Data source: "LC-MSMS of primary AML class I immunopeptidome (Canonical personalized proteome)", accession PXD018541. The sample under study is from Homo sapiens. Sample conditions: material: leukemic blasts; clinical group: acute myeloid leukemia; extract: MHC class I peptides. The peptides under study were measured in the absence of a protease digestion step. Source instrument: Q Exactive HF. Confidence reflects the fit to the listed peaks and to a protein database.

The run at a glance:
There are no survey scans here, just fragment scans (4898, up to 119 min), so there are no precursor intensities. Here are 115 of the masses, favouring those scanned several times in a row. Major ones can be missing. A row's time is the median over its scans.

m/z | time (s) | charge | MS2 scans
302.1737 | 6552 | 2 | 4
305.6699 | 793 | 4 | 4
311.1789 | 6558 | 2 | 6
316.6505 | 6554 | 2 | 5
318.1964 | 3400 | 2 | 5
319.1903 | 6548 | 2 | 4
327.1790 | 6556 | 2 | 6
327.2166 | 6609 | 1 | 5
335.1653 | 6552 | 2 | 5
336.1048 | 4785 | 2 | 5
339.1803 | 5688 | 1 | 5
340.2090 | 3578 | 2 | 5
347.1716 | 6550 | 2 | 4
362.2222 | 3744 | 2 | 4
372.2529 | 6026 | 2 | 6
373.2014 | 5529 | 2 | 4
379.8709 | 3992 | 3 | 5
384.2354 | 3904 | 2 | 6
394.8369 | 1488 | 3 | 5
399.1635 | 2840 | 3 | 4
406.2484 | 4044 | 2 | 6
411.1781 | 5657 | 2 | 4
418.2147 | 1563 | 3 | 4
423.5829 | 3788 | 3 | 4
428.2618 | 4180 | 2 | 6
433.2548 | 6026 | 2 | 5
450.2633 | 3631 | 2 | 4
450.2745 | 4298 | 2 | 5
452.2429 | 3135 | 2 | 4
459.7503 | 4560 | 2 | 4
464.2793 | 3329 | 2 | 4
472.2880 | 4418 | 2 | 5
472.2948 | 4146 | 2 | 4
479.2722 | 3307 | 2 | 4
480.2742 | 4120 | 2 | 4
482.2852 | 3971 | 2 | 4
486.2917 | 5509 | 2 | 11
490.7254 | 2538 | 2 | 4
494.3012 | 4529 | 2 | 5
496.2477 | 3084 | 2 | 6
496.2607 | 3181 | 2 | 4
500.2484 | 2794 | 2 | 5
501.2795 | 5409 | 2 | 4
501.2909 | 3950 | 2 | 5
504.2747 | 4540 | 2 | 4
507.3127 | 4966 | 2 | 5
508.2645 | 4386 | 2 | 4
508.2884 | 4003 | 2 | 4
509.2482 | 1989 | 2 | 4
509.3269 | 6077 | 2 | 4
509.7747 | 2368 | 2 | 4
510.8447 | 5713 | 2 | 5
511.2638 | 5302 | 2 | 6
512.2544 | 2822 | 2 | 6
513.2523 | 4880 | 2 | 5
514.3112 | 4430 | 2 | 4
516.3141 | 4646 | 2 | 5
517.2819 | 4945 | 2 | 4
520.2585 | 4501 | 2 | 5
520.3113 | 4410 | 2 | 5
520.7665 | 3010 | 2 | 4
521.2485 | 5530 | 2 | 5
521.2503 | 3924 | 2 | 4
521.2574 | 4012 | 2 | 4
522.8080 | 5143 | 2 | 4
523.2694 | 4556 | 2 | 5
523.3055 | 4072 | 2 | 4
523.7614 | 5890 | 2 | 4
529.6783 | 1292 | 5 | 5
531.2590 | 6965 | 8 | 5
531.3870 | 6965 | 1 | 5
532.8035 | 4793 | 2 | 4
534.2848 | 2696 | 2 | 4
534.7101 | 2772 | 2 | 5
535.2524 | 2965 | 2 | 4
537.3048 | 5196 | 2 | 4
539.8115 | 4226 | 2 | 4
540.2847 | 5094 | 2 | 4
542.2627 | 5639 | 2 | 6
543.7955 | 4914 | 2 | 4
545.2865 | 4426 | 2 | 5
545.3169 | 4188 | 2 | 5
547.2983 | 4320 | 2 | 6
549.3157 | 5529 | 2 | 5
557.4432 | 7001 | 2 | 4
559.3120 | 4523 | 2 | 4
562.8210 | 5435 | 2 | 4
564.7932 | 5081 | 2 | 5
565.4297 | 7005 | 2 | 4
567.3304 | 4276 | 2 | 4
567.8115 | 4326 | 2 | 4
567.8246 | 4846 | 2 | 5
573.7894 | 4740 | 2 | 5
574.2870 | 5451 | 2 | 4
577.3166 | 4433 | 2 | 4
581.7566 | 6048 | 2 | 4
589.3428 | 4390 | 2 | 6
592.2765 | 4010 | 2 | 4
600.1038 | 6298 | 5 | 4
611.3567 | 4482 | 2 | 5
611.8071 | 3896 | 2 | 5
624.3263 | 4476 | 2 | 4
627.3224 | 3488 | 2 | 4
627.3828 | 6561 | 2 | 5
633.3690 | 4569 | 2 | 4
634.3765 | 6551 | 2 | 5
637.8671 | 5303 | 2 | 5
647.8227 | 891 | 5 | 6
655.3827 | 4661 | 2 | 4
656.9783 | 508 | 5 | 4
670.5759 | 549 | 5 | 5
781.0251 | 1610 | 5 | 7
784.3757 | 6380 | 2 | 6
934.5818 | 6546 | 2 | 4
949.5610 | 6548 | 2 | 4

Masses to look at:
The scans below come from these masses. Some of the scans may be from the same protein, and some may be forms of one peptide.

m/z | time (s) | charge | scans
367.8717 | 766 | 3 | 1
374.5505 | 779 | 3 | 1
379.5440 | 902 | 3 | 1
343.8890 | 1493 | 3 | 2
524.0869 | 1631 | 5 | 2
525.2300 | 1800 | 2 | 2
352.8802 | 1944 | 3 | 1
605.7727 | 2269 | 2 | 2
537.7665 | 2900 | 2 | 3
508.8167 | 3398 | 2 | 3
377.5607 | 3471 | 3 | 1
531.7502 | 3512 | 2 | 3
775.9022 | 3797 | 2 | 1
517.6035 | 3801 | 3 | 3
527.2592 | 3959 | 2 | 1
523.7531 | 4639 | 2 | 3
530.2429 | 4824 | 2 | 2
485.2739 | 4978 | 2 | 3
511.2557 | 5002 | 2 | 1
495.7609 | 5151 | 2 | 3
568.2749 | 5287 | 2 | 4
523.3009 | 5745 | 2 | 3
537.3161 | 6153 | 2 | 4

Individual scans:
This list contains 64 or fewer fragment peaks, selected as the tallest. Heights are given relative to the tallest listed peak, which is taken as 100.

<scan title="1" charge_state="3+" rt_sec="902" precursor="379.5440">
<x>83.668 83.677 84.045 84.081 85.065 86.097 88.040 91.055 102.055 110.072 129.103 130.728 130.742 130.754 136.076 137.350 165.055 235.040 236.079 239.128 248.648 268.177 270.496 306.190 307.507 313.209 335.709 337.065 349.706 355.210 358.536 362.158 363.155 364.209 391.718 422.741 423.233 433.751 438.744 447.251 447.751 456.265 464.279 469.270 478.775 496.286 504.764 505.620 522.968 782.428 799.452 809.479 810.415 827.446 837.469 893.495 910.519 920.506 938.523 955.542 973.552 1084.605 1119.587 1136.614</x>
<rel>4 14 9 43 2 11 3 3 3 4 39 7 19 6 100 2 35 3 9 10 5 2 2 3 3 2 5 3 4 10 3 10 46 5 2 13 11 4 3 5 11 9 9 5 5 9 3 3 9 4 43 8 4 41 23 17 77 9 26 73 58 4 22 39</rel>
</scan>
Peak annotations:
313.209,b(2) +RR
306.190,b(5)++ +LAN
349.706,b(6)++ +S
827.446,b(7) +E
955.542,b(8) +K
810.415,b(7)-NH3
938.523,b(8)-NH3
469.270,b(8)-H2O++
799.452,a(7)
1136.614,precursor
84.045,immonium E-H2O
84.081,immonium K-NH3
86.097,immonium L/I
102.055,immonium E
136.076,immonium Y
Leading candidate: RRLANSEKY - moderate

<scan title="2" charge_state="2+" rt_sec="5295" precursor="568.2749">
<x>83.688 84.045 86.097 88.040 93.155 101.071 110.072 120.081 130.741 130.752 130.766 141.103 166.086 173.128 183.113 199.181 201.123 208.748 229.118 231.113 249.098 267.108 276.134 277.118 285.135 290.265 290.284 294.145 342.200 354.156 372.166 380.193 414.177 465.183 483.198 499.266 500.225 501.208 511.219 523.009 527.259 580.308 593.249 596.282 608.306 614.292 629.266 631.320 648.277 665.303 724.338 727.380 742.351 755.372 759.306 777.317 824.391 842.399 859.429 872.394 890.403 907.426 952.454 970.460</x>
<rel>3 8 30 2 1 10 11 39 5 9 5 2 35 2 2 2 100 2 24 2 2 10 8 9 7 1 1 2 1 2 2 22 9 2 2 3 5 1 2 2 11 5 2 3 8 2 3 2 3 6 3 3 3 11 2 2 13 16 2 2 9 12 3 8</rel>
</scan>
Peak annotations:
166.086,y(1) +F
294.145,y(2) +Q
665.303,y(5) +HFS
907.426,y(7) +IE
229.118,b(2) +DL
342.200,b(3) +I
608.306,b(5) +EH
755.372,b(6) +F
842.399,b(7) +S
970.460,b(8) +Q
276.134,y(2)-H2O
277.118,y(2)-NH3
511.219,y(4)-NH3
648.277,y(5)-NH3
777.317,y(6)-NH3
890.403,y(7)-NH3
824.391,b(7)-H2O
952.454,b(8)-H2O
88.040,a(1)
201.123,a(2)
580.308,a(5)
727.380,a(6)
249.098,internal EH-H2O
267.108,internal EH
285.135,internal HF
354.156,internal HFS-H2O
372.166,internal HFS
380.193,internal IEH
414.177,internal EHF
500.225,internal HFSQ
501.208,internal EHFS
527.259,internal IEHF
84.045,immonium E-H2O
86.097,immonium L/I
101.071,immonium Q
110.072,immonium H
120.081,immonium F
Leading candidate: DLIEHFSQF - very strong

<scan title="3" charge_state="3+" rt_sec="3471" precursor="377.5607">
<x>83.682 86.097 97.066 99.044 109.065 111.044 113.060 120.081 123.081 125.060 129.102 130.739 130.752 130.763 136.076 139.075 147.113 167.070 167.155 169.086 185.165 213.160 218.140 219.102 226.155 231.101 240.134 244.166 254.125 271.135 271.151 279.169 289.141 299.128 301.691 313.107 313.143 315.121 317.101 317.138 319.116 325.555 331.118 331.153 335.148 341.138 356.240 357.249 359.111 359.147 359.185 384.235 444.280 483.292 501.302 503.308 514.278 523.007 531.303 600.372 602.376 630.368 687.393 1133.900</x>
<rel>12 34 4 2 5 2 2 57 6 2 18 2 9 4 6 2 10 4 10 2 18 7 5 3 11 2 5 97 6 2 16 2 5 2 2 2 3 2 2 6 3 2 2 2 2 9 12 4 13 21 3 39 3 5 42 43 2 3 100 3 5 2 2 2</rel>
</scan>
Peak annotations:
147.113,y(1) +K
244.166,y(2) +P
357.249,y(3) +I
444.280,y(4) +S
501.302,y(5) +G
600.372,y(6) +V
271.151,b(2) +NR
384.235,b(3) +L
531.303,b(4) +F
630.368,b(5) +V
687.393,b(6) +G
129.102,y(1)-H2O
226.155,y(2)-H2O
483.292,y(5)-H2O
254.125,b(2)-NH3
514.278,b(4)-NH3
356.240,a(3)
503.308,a(4)
602.376,a(5)
86.097,immonium L/I
120.081,immonium F
Leading candidate: NRLFVGSIPK - very strong

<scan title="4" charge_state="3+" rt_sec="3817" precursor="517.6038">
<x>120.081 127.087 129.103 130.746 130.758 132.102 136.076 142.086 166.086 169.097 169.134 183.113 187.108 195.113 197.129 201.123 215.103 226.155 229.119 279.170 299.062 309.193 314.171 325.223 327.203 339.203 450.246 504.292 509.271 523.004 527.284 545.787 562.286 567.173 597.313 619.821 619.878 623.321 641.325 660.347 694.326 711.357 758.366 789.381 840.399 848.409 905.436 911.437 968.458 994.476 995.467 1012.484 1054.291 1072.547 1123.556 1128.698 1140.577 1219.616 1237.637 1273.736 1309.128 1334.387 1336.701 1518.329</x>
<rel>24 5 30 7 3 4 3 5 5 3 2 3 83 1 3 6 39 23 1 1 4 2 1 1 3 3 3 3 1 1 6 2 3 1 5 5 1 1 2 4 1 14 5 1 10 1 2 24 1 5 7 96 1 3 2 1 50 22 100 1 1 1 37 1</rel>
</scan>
Peak annotations:
166.086,y(1) +F
450.246,y(3) +RQ
597.313,y(4) +F
711.357,y(5) +N
840.399,y(6) +E
911.437,y(7) +A
1012.484,y(8) +T
1140.577,y(9) +K
1237.637,y(10) +P
1336.701,y(11) +V
215.103,b(2) +DV
314.171,b(3) +V
694.326,y(5)-NH3
994.476,y(8)-H2O
995.467,y(8)-NH3
1123.556,y(9)-NH3
1219.616,y(10)-H2O
187.108,a(2)
169.134,internal VP-CO
197.129,internal VP
226.155,internal PK
309.193,internal PKT-H2O
325.223,internal VPK
327.203,internal PKT
527.284,internal PKTAE
641.325,internal PKTAEN
120.081,immonium F
Leading candidate: DVVPKTAENFRQF - very strong

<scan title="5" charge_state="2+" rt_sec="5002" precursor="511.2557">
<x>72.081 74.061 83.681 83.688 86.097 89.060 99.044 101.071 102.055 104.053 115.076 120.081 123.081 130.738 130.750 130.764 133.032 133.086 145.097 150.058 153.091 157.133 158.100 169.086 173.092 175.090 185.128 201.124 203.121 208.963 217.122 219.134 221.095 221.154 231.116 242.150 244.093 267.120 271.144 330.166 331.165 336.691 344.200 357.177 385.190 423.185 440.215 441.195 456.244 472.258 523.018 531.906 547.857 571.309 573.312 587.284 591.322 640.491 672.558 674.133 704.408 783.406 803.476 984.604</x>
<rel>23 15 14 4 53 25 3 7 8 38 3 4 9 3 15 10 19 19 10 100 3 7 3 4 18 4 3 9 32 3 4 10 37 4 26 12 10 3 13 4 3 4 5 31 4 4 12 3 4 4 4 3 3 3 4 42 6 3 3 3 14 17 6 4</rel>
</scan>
Peak annotations:
150.058,y(1) +M
221.095,y(2) +A
231.116,b(2) +MV
344.200,b(3) +I
472.258,b(4) +Q
587.284,b(5) +D
783.406,b(7)-H2O
203.121,a(2)
145.097,internal TA-CO
173.092,internal TA
242.150,internal IQ
244.093,internal QD
330.166,internal DIT
357.177,internal IQD
456.244,internal VIQD
72.081,immonium V
74.061,immonium T
86.097,immonium L/I
101.071,immonium Q
104.053,immonium M
Leading candidate: MVIQDITAM - very strong

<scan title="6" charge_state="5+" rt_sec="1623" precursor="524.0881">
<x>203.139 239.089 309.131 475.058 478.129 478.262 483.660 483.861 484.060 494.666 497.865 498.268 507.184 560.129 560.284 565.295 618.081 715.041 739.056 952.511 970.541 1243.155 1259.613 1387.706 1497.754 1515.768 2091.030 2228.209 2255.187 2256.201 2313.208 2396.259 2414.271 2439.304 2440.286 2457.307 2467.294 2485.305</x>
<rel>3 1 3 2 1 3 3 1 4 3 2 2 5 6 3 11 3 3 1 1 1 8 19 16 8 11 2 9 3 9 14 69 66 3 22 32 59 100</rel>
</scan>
Peak annotations:
203.139,y(2) +AL
565.295,b(4)
1259.613,b(9)
1387.706,b(10) +K
1515.768,b(11) +Q
560.284,b(12)+++ +Y
715.041,b(16)+++
2256.201,b(17) +L
2313.208,b(18) +G
2414.271,b(19) +T
2485.305,b(20) +A
1243.155,b(20)++
1497.754,b(11)-H2O
2396.259,b(19)-H2O
2467.294,b(20)-H2O
2228.209,a(17)
2457.307,a(20)
Leading candidate: HRRDQKWHDKQYKKAHLGTAL - very strong

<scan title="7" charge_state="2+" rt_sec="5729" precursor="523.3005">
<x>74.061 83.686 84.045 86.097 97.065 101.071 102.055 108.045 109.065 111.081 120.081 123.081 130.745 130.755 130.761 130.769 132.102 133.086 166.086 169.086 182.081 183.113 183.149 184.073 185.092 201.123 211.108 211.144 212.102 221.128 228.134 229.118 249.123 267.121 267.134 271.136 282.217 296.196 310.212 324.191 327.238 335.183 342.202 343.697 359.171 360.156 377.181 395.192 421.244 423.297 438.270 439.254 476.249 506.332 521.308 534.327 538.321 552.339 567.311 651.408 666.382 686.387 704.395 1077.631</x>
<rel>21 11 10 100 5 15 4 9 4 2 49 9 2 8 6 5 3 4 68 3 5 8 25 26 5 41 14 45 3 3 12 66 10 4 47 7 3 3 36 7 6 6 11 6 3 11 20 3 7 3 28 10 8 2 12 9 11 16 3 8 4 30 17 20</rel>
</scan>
Peak annotations:
166.086,y(1) +F
267.134,y(2) +T
395.192,y(3) +Q
704.395,y(6) +PLV
229.118,b(2) +EV
342.202,b(3) +I
439.254,b(4) +P
552.339,b(5) +L
651.408,b(6) +V
249.123,y(2)-H2O
377.181,y(3)-H2O
476.249,y(4)-H2O
686.387,y(6)-H2O
211.108,b(2)-H2O
324.191,b(3)-H2O
421.244,b(4)-H2O
534.327,b(5)-H2O
102.055,a(1)
201.123,a(2)
183.149,internal IP-CO
211.144,internal IP
228.134,internal VQ
310.212,internal VIP
423.297,internal VIPL
438.270,internal PLVQ
74.061,immonium T
84.045,immonium E-H2O
86.097,immonium L/I
101.071,immonium Q
120.081,immonium F
Leading candidate: EVIPLVQTF - very strong

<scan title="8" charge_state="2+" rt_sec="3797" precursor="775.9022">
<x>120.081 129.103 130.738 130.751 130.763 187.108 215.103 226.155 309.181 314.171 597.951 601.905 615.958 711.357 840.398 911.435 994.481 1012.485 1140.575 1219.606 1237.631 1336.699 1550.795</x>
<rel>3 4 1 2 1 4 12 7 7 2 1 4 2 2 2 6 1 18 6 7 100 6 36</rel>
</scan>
The same neutral mass as scan 4, in a different charge state and at about the same time. Shared peaks include that scan's b(3), y(5), y(6), y(7), y(8), y(9), y(10) and y(11).
Peak annotations:
711.357,y(5)
840.398,y(6) +E
911.435,y(7) +A
1012.485,y(8) +T
1140.575,y(9) +K
1237.631,y(10) +P
1336.699,y(11) +V
215.103,b(2) +DV
314.171,b(3) +V
994.481,y(8)-H2O
187.108,a(2)
1550.795,precursor
226.155,internal PK
120.081,immonium F
Leading candidate: DVVPKTAENFRQF - very strong

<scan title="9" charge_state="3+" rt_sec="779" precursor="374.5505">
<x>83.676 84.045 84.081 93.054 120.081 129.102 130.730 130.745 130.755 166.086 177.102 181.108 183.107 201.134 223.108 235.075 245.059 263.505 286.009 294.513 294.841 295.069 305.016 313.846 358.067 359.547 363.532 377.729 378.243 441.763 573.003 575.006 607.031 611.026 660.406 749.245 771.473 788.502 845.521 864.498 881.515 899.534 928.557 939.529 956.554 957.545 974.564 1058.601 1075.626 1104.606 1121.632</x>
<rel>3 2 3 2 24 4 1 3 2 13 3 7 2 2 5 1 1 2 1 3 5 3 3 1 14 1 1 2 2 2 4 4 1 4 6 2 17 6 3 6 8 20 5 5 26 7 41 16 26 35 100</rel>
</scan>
Peak annotations:
166.086,y(1) +F
223.108,y(2) +G
771.473,b(6)
899.534,b(7) +Q
956.554,b(8) +G
377.729,b(6)-NH3++
939.529,b(8)-NH3
928.557,a(8)
1121.632,precursor
84.045,immonium Q-NH3
84.081,immonium K-NH3
120.081,immonium F
Leading candidate: RRKAMKQGF - strong

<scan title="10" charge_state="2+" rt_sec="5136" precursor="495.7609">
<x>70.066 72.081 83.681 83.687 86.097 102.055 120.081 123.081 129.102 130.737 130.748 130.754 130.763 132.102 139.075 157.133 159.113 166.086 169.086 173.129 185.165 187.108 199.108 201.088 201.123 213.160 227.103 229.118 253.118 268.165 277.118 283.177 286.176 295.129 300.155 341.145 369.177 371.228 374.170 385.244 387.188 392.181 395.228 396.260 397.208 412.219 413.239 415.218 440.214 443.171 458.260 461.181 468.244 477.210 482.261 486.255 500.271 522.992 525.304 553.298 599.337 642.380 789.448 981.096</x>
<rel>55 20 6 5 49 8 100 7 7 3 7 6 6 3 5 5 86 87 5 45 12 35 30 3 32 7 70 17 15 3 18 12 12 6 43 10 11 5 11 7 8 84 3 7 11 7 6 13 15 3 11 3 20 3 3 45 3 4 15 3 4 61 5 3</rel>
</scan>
Peak annotations:
166.086,y(1) +F
295.129,y(2) +E
392.181,y(3) +P
187.108,b(2) +SV
286.176,b(3) +V
415.218,b(4) +E
486.255,b(5) +A
599.337,b(6) +I
277.118,y(2)-H2O
374.170,y(3)-H2O
268.165,b(3)-H2O
397.208,b(4)-H2O
468.244,b(5)-H2O
159.113,a(2)
458.260,a(5)
199.108,internal PE-CO
201.088,internal EA
201.123,internal VE-CO
227.103,internal PE
229.118,internal VE
300.155,internal VEA
413.239,internal VEAI
70.066,immonium P
72.081,immonium V
86.097,immonium L/I
102.055,immonium E
120.081,immonium F
Leading candidate: SVVEAIPEF - very strong

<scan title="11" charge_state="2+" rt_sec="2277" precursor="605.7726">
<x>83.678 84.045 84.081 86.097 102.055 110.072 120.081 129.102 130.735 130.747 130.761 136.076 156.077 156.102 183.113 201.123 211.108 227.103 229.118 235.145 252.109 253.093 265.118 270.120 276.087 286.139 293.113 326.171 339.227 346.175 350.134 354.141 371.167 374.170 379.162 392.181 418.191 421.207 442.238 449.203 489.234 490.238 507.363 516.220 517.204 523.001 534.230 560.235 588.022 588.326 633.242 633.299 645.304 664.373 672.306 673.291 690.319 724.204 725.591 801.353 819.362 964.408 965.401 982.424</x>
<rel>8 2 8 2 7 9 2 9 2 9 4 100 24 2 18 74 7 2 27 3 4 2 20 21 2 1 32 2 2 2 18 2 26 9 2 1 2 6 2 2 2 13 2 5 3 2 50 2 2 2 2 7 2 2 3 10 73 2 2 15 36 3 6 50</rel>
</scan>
Peak annotations:
156.077,y(1) +H
270.120,y(2) +N
371.167,y(3) +T
534.230,y(4) +Y
633.299,y(5) +V
690.319,y(6) +G
819.362,y(7) +E
982.424,y(8) +Y
229.118,b(2) +EV
392.181,b(3) +Y
252.109,y(2)-H2O
253.093,y(2)-NH3
354.141,y(3)-NH3
516.220,y(4)-H2O
517.204,y(4)-NH3
672.306,y(6)-H2O
673.291,y(6)-NH3
801.353,y(7)-H2O
964.408,y(8)-H2O
965.401,y(8)-NH3
211.108,b(2)-H2O
374.170,b(3)-H2O
560.235,b(5)-H2O
102.055,a(1)
201.123,a(2)
265.118,internal YT
286.139,internal EGV
293.113,internal YE
350.134,internal YEG
379.162,internal YTN
421.207,internal GVYT
449.203,internal VYEG
84.045,immonium E-H2O
110.072,immonium H
136.076,immonium Y
Leading candidate: EVYEGVYTNH - very strong

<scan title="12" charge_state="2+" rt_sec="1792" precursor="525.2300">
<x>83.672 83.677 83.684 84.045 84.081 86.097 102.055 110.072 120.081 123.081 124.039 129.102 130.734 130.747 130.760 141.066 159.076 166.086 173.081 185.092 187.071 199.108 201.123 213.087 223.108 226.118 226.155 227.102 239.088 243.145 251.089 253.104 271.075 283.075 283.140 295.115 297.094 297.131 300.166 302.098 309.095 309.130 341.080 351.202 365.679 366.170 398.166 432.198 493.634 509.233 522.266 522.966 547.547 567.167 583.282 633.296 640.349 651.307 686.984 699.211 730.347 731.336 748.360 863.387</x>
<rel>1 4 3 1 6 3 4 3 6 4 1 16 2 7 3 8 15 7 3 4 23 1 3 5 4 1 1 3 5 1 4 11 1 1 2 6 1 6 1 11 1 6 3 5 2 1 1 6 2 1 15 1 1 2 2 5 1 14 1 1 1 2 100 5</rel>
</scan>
Peak annotations:
166.086,y(1) +F
223.108,y(2) +G
351.202,y(3) +K
522.266,y(5) +GN
651.307,y(6) +E
748.360,y(7) +P
863.387,y(8) +D
432.198,y(8)++
187.071,b(2) +GE
302.098,b(3) +D
633.296,y(6)-H2O
730.347,y(7)-H2O
731.336,y(7)-NH3
365.679,y(7)-H2O++
366.170,y(7)-NH3++
159.076,a(2)
185.092,internal DP-CO
199.108,internal PE-CO
213.087,internal DP
227.102,internal PE
243.145,internal NK
300.166,internal GNK
398.166,internal PEGN
583.282,internal PEGNKG
84.045,immonium E-H2O
84.081,immonium K-NH3
102.055,immonium E
120.081,immonium F
Leading candidate: GEDPEGNKGF - very strong

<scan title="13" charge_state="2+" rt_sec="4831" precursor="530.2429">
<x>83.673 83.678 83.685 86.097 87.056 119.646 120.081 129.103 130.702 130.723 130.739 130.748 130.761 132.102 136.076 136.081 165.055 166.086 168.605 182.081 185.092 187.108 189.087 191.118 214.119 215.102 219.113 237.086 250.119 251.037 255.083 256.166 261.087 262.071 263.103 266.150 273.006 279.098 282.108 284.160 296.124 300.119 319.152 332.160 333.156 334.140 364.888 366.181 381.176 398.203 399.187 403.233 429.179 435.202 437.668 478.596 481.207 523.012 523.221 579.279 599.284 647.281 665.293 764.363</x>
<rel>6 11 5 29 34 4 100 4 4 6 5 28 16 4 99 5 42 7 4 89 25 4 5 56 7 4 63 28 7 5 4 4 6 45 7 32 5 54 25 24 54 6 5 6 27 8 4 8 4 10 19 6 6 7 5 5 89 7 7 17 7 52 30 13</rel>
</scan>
Peak annotations:
182.081,y(1) +Y
296.124,y(2) +N
579.279,y(5) +PSV
219.113,b(2) +FA
366.181,b(3) +F
481.207,b(4) +D
665.293,b(6) +PS
764.363,b(7) +V
279.098,y(2)-NH3
647.281,b(6)-H2O
191.118,a(2)
185.092,internal PS
187.108,internal SV
214.119,internal VN
263.103,internal FD
266.150,internal PSV-H2O
282.108,internal DPS-H2O
284.160,internal PSV
300.119,internal DPS
334.140,internal AFD
398.203,internal PSVN
399.187,internal DPSV
87.056,immonium N
120.081,immonium F
136.076,immonium Y
Leading candidate: FAFDPSVNY - very strong

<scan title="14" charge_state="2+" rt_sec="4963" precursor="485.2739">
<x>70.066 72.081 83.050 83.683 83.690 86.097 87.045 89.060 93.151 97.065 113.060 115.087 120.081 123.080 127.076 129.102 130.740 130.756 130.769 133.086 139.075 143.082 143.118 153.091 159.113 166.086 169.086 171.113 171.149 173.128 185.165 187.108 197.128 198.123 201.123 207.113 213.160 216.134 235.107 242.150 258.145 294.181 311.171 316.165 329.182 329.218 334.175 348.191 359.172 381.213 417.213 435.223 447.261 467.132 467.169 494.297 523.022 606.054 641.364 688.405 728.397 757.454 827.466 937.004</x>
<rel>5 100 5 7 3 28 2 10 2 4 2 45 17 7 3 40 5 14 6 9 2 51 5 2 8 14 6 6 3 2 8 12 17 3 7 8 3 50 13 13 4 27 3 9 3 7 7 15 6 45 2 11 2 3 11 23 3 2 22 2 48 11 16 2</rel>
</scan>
Peak annotations:
166.086,y(1) +F
294.181,y(2) +K
381.213,y(3) +S
494.297,y(4) +I
641.364,y(5) +F
728.397,y(6) +S
827.466,y(7) +V
143.082,b(2) +AA
242.150,b(3) +V
329.182,b(4) +S
311.171,b(4)-H2O
115.087,a(2)
143.118,internal AV-CO
159.113,internal VS-CO
171.113,internal AV
173.128,internal IS-CO
187.108,internal VS
198.123,internal SK-H2O
201.123,internal IS
207.113,internal SF-CO
216.134,internal SK
235.107,internal SF
258.145,internal AVS
316.165,internal VSF-H2O
329.218,internal ISK
334.175,internal VSF
348.191,internal SFI
435.223,internal SFIS
447.261,internal VSFI
72.081,immonium V
86.097,immonium L/I
120.081,immonium F
Leading candidate: AAVSFISKF - very strong

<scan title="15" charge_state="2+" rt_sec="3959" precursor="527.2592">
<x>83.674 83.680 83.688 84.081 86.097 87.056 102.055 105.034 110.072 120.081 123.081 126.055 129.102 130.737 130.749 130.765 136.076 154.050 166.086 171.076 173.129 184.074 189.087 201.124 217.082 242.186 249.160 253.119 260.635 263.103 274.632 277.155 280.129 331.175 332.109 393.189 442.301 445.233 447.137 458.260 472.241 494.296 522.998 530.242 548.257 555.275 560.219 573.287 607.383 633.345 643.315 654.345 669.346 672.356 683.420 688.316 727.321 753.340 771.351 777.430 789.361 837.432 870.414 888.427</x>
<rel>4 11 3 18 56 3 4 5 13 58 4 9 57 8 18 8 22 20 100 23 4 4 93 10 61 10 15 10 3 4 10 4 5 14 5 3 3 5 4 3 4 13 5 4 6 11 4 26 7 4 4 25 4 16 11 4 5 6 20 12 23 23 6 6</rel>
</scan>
Peak annotations:
166.086,y(1) +F
494.296,y(4) +KTV
607.383,y(5) +L
837.432,y(7) +DD
217.082,b(2) +SE
332.109,b(3) +D
447.137,b(4) +D
560.219,b(5) +L
688.316,b(6) +K
789.361,b(7) +T
888.427,b(8) +V
771.351,b(7)-H2O
870.414,b(8)-H2O
189.087,a(2)
173.129,internal TV-CO
201.124,internal TV
242.186,internal LK
442.301,internal LKTV
458.260,internal DLKT
472.241,internal DDLK
84.081,immonium K-NH3
86.097,immonium L/I
102.055,immonium E
120.081,immonium F
Leading candidate: SEDDLKTVF - very strong

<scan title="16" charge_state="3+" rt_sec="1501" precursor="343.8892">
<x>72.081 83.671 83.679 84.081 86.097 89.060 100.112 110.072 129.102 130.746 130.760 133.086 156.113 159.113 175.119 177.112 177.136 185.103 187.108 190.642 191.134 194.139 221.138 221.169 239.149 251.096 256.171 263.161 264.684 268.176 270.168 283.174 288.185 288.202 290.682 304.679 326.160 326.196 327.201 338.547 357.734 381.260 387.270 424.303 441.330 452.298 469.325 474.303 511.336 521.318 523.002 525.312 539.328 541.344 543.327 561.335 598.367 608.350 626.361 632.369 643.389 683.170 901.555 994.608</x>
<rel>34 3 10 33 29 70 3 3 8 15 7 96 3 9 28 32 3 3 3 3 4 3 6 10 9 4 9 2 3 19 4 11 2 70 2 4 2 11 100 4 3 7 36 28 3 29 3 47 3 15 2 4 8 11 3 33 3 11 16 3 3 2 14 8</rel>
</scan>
Peak annotations:
175.119,y(1) +R
288.202,y(2) +L
387.270,y(3) +V
194.139,y(3)++
474.303,y(4) +S
561.335,y(5) +S
632.369,y(6) +A
901.555,y(8) +RL
469.325,b(4)
643.389,b(6) +SS
543.327,y(5)-H2O
268.176,b(2)-NH3
381.260,b(3)-NH3
190.642,b(3)-H2O++
191.134,b(3)-NH3++
452.298,b(4)-NH3
539.328,b(5)-NH3
270.168,b(5)-NH3++
626.361,b(6)-NH3
441.330,a(4)
159.113,internal SV-CO
187.108,internal SV
72.081,immonium V
84.081,immonium K-NH3
86.097,immonium L/I
Leading candidate: KRLASSVLR - very strong

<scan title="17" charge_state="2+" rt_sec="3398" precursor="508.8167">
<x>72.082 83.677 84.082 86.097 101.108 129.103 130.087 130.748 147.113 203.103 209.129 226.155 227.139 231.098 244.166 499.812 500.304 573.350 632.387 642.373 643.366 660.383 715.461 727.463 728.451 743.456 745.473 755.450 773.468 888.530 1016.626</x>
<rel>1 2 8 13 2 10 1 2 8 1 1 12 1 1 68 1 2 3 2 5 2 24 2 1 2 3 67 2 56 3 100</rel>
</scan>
Relative to scan 3, this peptide measures about 114.04 Da lighter. The peaks in common include that scan's y(1) and y(2). Moved by the same mass: that scan's b(6) to 573.350 (b(5) here).
Peak annotations:
147.113,y(1) +K
244.166,y(2) +P
573.350,b(5)
660.383,b(6) +S
773.468,b(7) +I
129.103,y(1)-H2O
130.087,y(1)-NH3
226.155,y(2)-H2O
227.139,y(2)-NH3
642.373,b(6)-H2O
632.387,a(6)
745.473,a(7)
499.812,precursor-H2O++
500.304,precursor-NH3++
1016.626,precursor
72.082,immonium V
84.082,immonium K-NH3
86.097,immonium L/I
101.108,immonium K
Leading candidate: RLFVGSIPK - very strong

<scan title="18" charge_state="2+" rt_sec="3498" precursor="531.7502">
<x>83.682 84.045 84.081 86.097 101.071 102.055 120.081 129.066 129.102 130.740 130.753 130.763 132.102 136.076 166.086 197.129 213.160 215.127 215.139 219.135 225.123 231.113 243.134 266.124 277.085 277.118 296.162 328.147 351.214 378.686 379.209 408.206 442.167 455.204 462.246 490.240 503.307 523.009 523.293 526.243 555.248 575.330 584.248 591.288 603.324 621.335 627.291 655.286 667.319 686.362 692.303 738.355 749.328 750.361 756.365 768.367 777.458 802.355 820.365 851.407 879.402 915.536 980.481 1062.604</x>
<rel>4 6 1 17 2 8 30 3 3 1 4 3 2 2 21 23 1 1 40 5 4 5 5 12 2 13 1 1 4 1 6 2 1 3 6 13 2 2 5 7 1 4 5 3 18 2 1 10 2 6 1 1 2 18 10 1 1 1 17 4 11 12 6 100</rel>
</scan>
Peak annotations:
166.086,y(1) +F
442.167,y(3) +M(ox)E
555.248,y(4) +I
692.303,y(5) +H
749.328,y(6) +G
820.365,y(7) +A
243.134,b(2) +EI
621.335,b(6)
768.367,b(7) +M(ox)
277.118,y(2)-H2O
756.365,y(7)-CH4SO
802.355,y(7)-H2O
225.123,b(2)-H2O
296.162,b(3)-H2O
490.240,b(5)-H2O
603.324,b(6)-H2O
750.361,b(7)-H2O
879.402,b(8)-H2O
102.055,a(1)
215.139,a(2)
101.071,internal AG-CO
129.066,internal AG
266.124,internal AGH
277.085,internal M(ox)E
379.209,internal IAGH
455.204,internal GHIM(ox)
84.045,immonium E-H2O
86.097,immonium L/I
120.081,immonium F
Leading candidate: EIAGHIM(ox)EF - very strong

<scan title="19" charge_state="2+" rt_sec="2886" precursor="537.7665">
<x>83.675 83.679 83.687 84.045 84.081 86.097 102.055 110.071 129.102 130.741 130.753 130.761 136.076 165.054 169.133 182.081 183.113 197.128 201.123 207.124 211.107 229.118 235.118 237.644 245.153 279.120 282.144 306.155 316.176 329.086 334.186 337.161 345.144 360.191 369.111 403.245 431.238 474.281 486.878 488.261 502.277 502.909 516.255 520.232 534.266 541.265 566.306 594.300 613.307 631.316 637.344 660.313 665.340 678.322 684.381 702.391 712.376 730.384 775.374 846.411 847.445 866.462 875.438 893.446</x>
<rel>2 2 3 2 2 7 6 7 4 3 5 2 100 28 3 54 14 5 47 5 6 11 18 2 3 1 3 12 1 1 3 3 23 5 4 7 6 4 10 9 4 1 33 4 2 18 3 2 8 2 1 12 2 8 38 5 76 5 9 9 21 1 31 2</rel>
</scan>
Peak annotations:
182.081,y(1) +Y
345.144,y(2) +Y
541.265,y(4) +PV
678.322,y(5) +H
775.374,y(6) +P
846.411,y(7) +A
229.118,b(2) +EV
534.266,b(5) +APH
631.316,b(6) +P
730.384,b(7) +V
893.446,b(8) +Y
211.107,b(2)-H2O
282.144,b(3)-H2O
516.255,b(5)-H2O
613.307,b(6)-H2O
712.376,b(7)-H2O
875.438,b(8)-H2O
102.055,a(1)
201.123,a(2)
702.391,a(7)
169.133,internal PV-CO
197.128,internal PV
207.124,internal PH-CO
235.118,internal PH
306.155,internal APH
334.186,internal HPV
360.191,internal PVY
431.238,internal PHPV
594.300,internal PHPVY
84.045,immonium E-H2O
110.071,immonium H
136.076,immonium Y
Leading candidate: EVAPHPVYY - very strong

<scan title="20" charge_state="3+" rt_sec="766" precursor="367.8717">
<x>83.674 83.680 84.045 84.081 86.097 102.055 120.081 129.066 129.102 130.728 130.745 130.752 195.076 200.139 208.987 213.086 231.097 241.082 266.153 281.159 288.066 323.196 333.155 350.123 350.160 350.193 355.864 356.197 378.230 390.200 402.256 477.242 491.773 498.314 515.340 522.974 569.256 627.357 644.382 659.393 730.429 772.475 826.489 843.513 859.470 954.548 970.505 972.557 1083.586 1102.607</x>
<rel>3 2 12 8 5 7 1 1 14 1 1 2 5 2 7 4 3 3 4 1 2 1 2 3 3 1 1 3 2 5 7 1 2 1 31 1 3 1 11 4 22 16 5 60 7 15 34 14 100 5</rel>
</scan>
Peak annotations:
515.340,y(4)
644.382,y(5) +E
772.475,y(6) +K
843.513,y(7) +A
972.557,y(8) +E
970.505,b(8)
498.314,y(4)-NH3
627.357,y(5)-NH3
378.230,y(6)-NH3++
826.489,y(7)-NH3
954.548,y(8)-H2O
241.082,b(2)-H2O
569.256,b(5)-H2O
477.242,b(8)-NH3++
102.055,a(1)
231.097,a(2)
200.139,internal AK
84.045,immonium E-H2O
84.081,immonium K-NH3
86.097,immonium L/I
Leading candidate: EEAKEARRI - very strong

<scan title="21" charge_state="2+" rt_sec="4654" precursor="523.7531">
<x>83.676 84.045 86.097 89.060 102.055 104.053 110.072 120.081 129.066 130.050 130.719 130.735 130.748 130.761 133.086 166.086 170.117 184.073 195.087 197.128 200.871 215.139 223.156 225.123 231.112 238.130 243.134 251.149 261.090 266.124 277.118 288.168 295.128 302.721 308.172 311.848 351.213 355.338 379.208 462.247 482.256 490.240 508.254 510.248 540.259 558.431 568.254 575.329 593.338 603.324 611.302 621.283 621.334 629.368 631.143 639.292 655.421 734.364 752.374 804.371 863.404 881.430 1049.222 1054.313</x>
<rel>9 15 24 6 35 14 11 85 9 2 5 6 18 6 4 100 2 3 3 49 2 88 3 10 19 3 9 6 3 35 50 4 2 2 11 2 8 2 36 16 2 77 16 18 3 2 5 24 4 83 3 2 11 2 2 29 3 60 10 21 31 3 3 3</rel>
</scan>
Relative to scan 18, this peptide measures about 15.99 Da lighter. The peaks in common include that scan's b(2), b(6) and y(1). Moved by the same mass: scan 18's b(7) to 752.374, y(7) to 804.371.
Peak annotations:
166.086,y(1) +F
295.128,y(2) +E
804.371,y(7)
243.134,b(2) +EI
508.254,b(5) +AGH
621.334,b(6) +I
752.374,b(7) +M
881.430,b(8) +E
277.118,y(2)-H2O
225.123,b(2)-H2O
490.240,b(5)-H2O
603.324,b(6)-H2O
734.364,b(7)-H2O
863.404,b(8)-H2O
102.055,a(1)
215.139,a(2)
593.338,a(6)
129.066,internal AG
195.087,internal GH
223.156,internal HI-CO
251.149,internal HI
261.090,internal ME
266.124,internal AGH
308.172,internal GHI
379.208,internal IAGH
84.045,immonium E-H2O
86.097,immonium L/I
104.053,immonium M
110.072,immonium H
120.081,immonium F
Leading candidate: EIAGHIMEF - very strong

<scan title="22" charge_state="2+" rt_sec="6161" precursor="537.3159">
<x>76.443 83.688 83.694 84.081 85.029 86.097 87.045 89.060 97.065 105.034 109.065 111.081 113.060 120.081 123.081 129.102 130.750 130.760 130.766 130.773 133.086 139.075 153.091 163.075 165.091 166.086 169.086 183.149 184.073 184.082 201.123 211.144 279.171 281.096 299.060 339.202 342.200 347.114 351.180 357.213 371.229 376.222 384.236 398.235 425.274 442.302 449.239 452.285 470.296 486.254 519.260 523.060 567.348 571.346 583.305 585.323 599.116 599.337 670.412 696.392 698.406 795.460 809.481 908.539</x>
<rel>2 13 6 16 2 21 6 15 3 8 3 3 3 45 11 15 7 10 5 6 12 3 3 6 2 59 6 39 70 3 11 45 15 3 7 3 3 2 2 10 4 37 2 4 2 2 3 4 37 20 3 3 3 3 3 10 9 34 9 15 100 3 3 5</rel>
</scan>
Peak annotations:
166.086,y(1) +F
279.171,y(2) +L
376.222,y(3) +P
357.213,b(3) +DIK
486.254,b(4) +E
599.337,b(5) +I
698.406,b(6) +V
795.460,b(7) +P
398.235,b(7)++
908.539,b(8) +L
339.202,b(3)-H2O
201.123,a(2)
571.346,a(5)
670.412,a(6)
183.149,internal PL-CO
211.144,internal PL
342.200,internal EIV
371.229,internal IKE
470.296,internal KEIV
84.081,immonium K-NH3
86.097,immonium L/I
120.081,immonium F
Leading candidate: DIKEIVPLF - very strong

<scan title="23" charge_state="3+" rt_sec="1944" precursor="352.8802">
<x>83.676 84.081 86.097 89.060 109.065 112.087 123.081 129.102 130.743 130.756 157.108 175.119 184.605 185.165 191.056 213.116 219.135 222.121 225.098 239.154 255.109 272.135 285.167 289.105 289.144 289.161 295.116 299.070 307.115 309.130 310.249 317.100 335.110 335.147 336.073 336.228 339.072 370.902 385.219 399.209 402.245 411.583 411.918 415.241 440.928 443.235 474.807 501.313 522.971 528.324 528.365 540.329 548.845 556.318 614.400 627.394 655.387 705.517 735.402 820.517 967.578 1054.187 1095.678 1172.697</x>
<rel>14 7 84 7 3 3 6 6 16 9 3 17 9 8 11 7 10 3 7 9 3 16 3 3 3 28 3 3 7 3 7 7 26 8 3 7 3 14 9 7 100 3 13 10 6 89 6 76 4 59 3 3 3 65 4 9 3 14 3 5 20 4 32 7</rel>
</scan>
Peak annotations:
175.119,y(1) +R
289.161,y(2) +N
402.245,y(3) +L
501.313,y(4) +V
614.400,y(5) +I
285.167,b(2) +RQ
443.235,b(4) +TG
222.121,b(4)++
556.318,b(5) +I
655.387,b(6) +V
157.108,y(1)-H2O
272.135,y(2)-NH3
385.219,y(3)-NH3
184.605,b(3)-H2O++
213.116,b(4)-H2O++
415.241,a(4)
528.324,a(5)
627.394,a(6)
86.097,immonium L/I
112.087,immonium R-NH3
Leading candidate: RQTGIVLNR - very strong

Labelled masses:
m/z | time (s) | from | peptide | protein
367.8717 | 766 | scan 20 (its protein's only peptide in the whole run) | EEAKEARRI | GNAQ (rests on one peptide)
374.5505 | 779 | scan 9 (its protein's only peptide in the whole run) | RRKAMKQGF | SEPTIN9 (rests on one peptide)
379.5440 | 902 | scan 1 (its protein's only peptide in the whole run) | RRLANSEKY (uncertain) | KDM4B, if the peptide is right (rests on one peptide)
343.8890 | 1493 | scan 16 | KRLASSVLR | RPL19
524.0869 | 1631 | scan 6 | HRRDQKWHDKQYKKAHLGTAL | RPS23
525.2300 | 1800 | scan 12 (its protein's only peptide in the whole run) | GEDPEGNKGF | CIC (rests on one peptide)
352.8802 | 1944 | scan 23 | RQTGIVLNR | SF3B2
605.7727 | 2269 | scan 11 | EVYEGVYTNH | PTK2B
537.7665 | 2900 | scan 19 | EVAPHPVYY | PIK3CD
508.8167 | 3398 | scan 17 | RLFVGSIPK | SYNCRIP (or a close relative)
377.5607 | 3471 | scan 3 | NRLFVGSIPK | SYNCRIP (or a close relative)
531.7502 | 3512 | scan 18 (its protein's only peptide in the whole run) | EIAGHIM(ox)EF | PUM1 (rests on one peptide)
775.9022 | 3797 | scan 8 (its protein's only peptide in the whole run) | DVVPKTAENFRQF | PPIH (rests on one peptide)
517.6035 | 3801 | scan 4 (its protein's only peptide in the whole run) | DVVPKTAENFRQF | PPIH (rests on one peptide)
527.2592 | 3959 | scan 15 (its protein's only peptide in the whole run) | SEDDLKTVF | RBM28 (rests on one peptide)
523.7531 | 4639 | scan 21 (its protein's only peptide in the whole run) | EIAGHIMEF | PUM1 (rests on one peptide)
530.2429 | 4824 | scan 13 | FAFDPSVNY | TRIM22
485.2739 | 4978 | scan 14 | AAVSFISKF | BTG1
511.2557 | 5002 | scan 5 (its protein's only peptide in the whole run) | MVIQDITAM | CLECL1P (rests on one peptide)
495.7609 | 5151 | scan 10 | SVVEAIPEF | RIPOR2
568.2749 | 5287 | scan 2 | DLIEHFSQF | HNRNPA0
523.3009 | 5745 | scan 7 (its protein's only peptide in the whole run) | EVIPLVQTF | HEXD (rests on one peptide)
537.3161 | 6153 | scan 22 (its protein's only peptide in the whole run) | DIKEIVPLF | TCP11L1 (rests on one peptide)

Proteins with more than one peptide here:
- Scans 3 and 17: 2 peptides of Heterogeneous nuclear ribonucleoprotein Q (SYNCRIP, O60506). These scans cover residues 243-252 of its 623 residues. Each could also come from a close relative.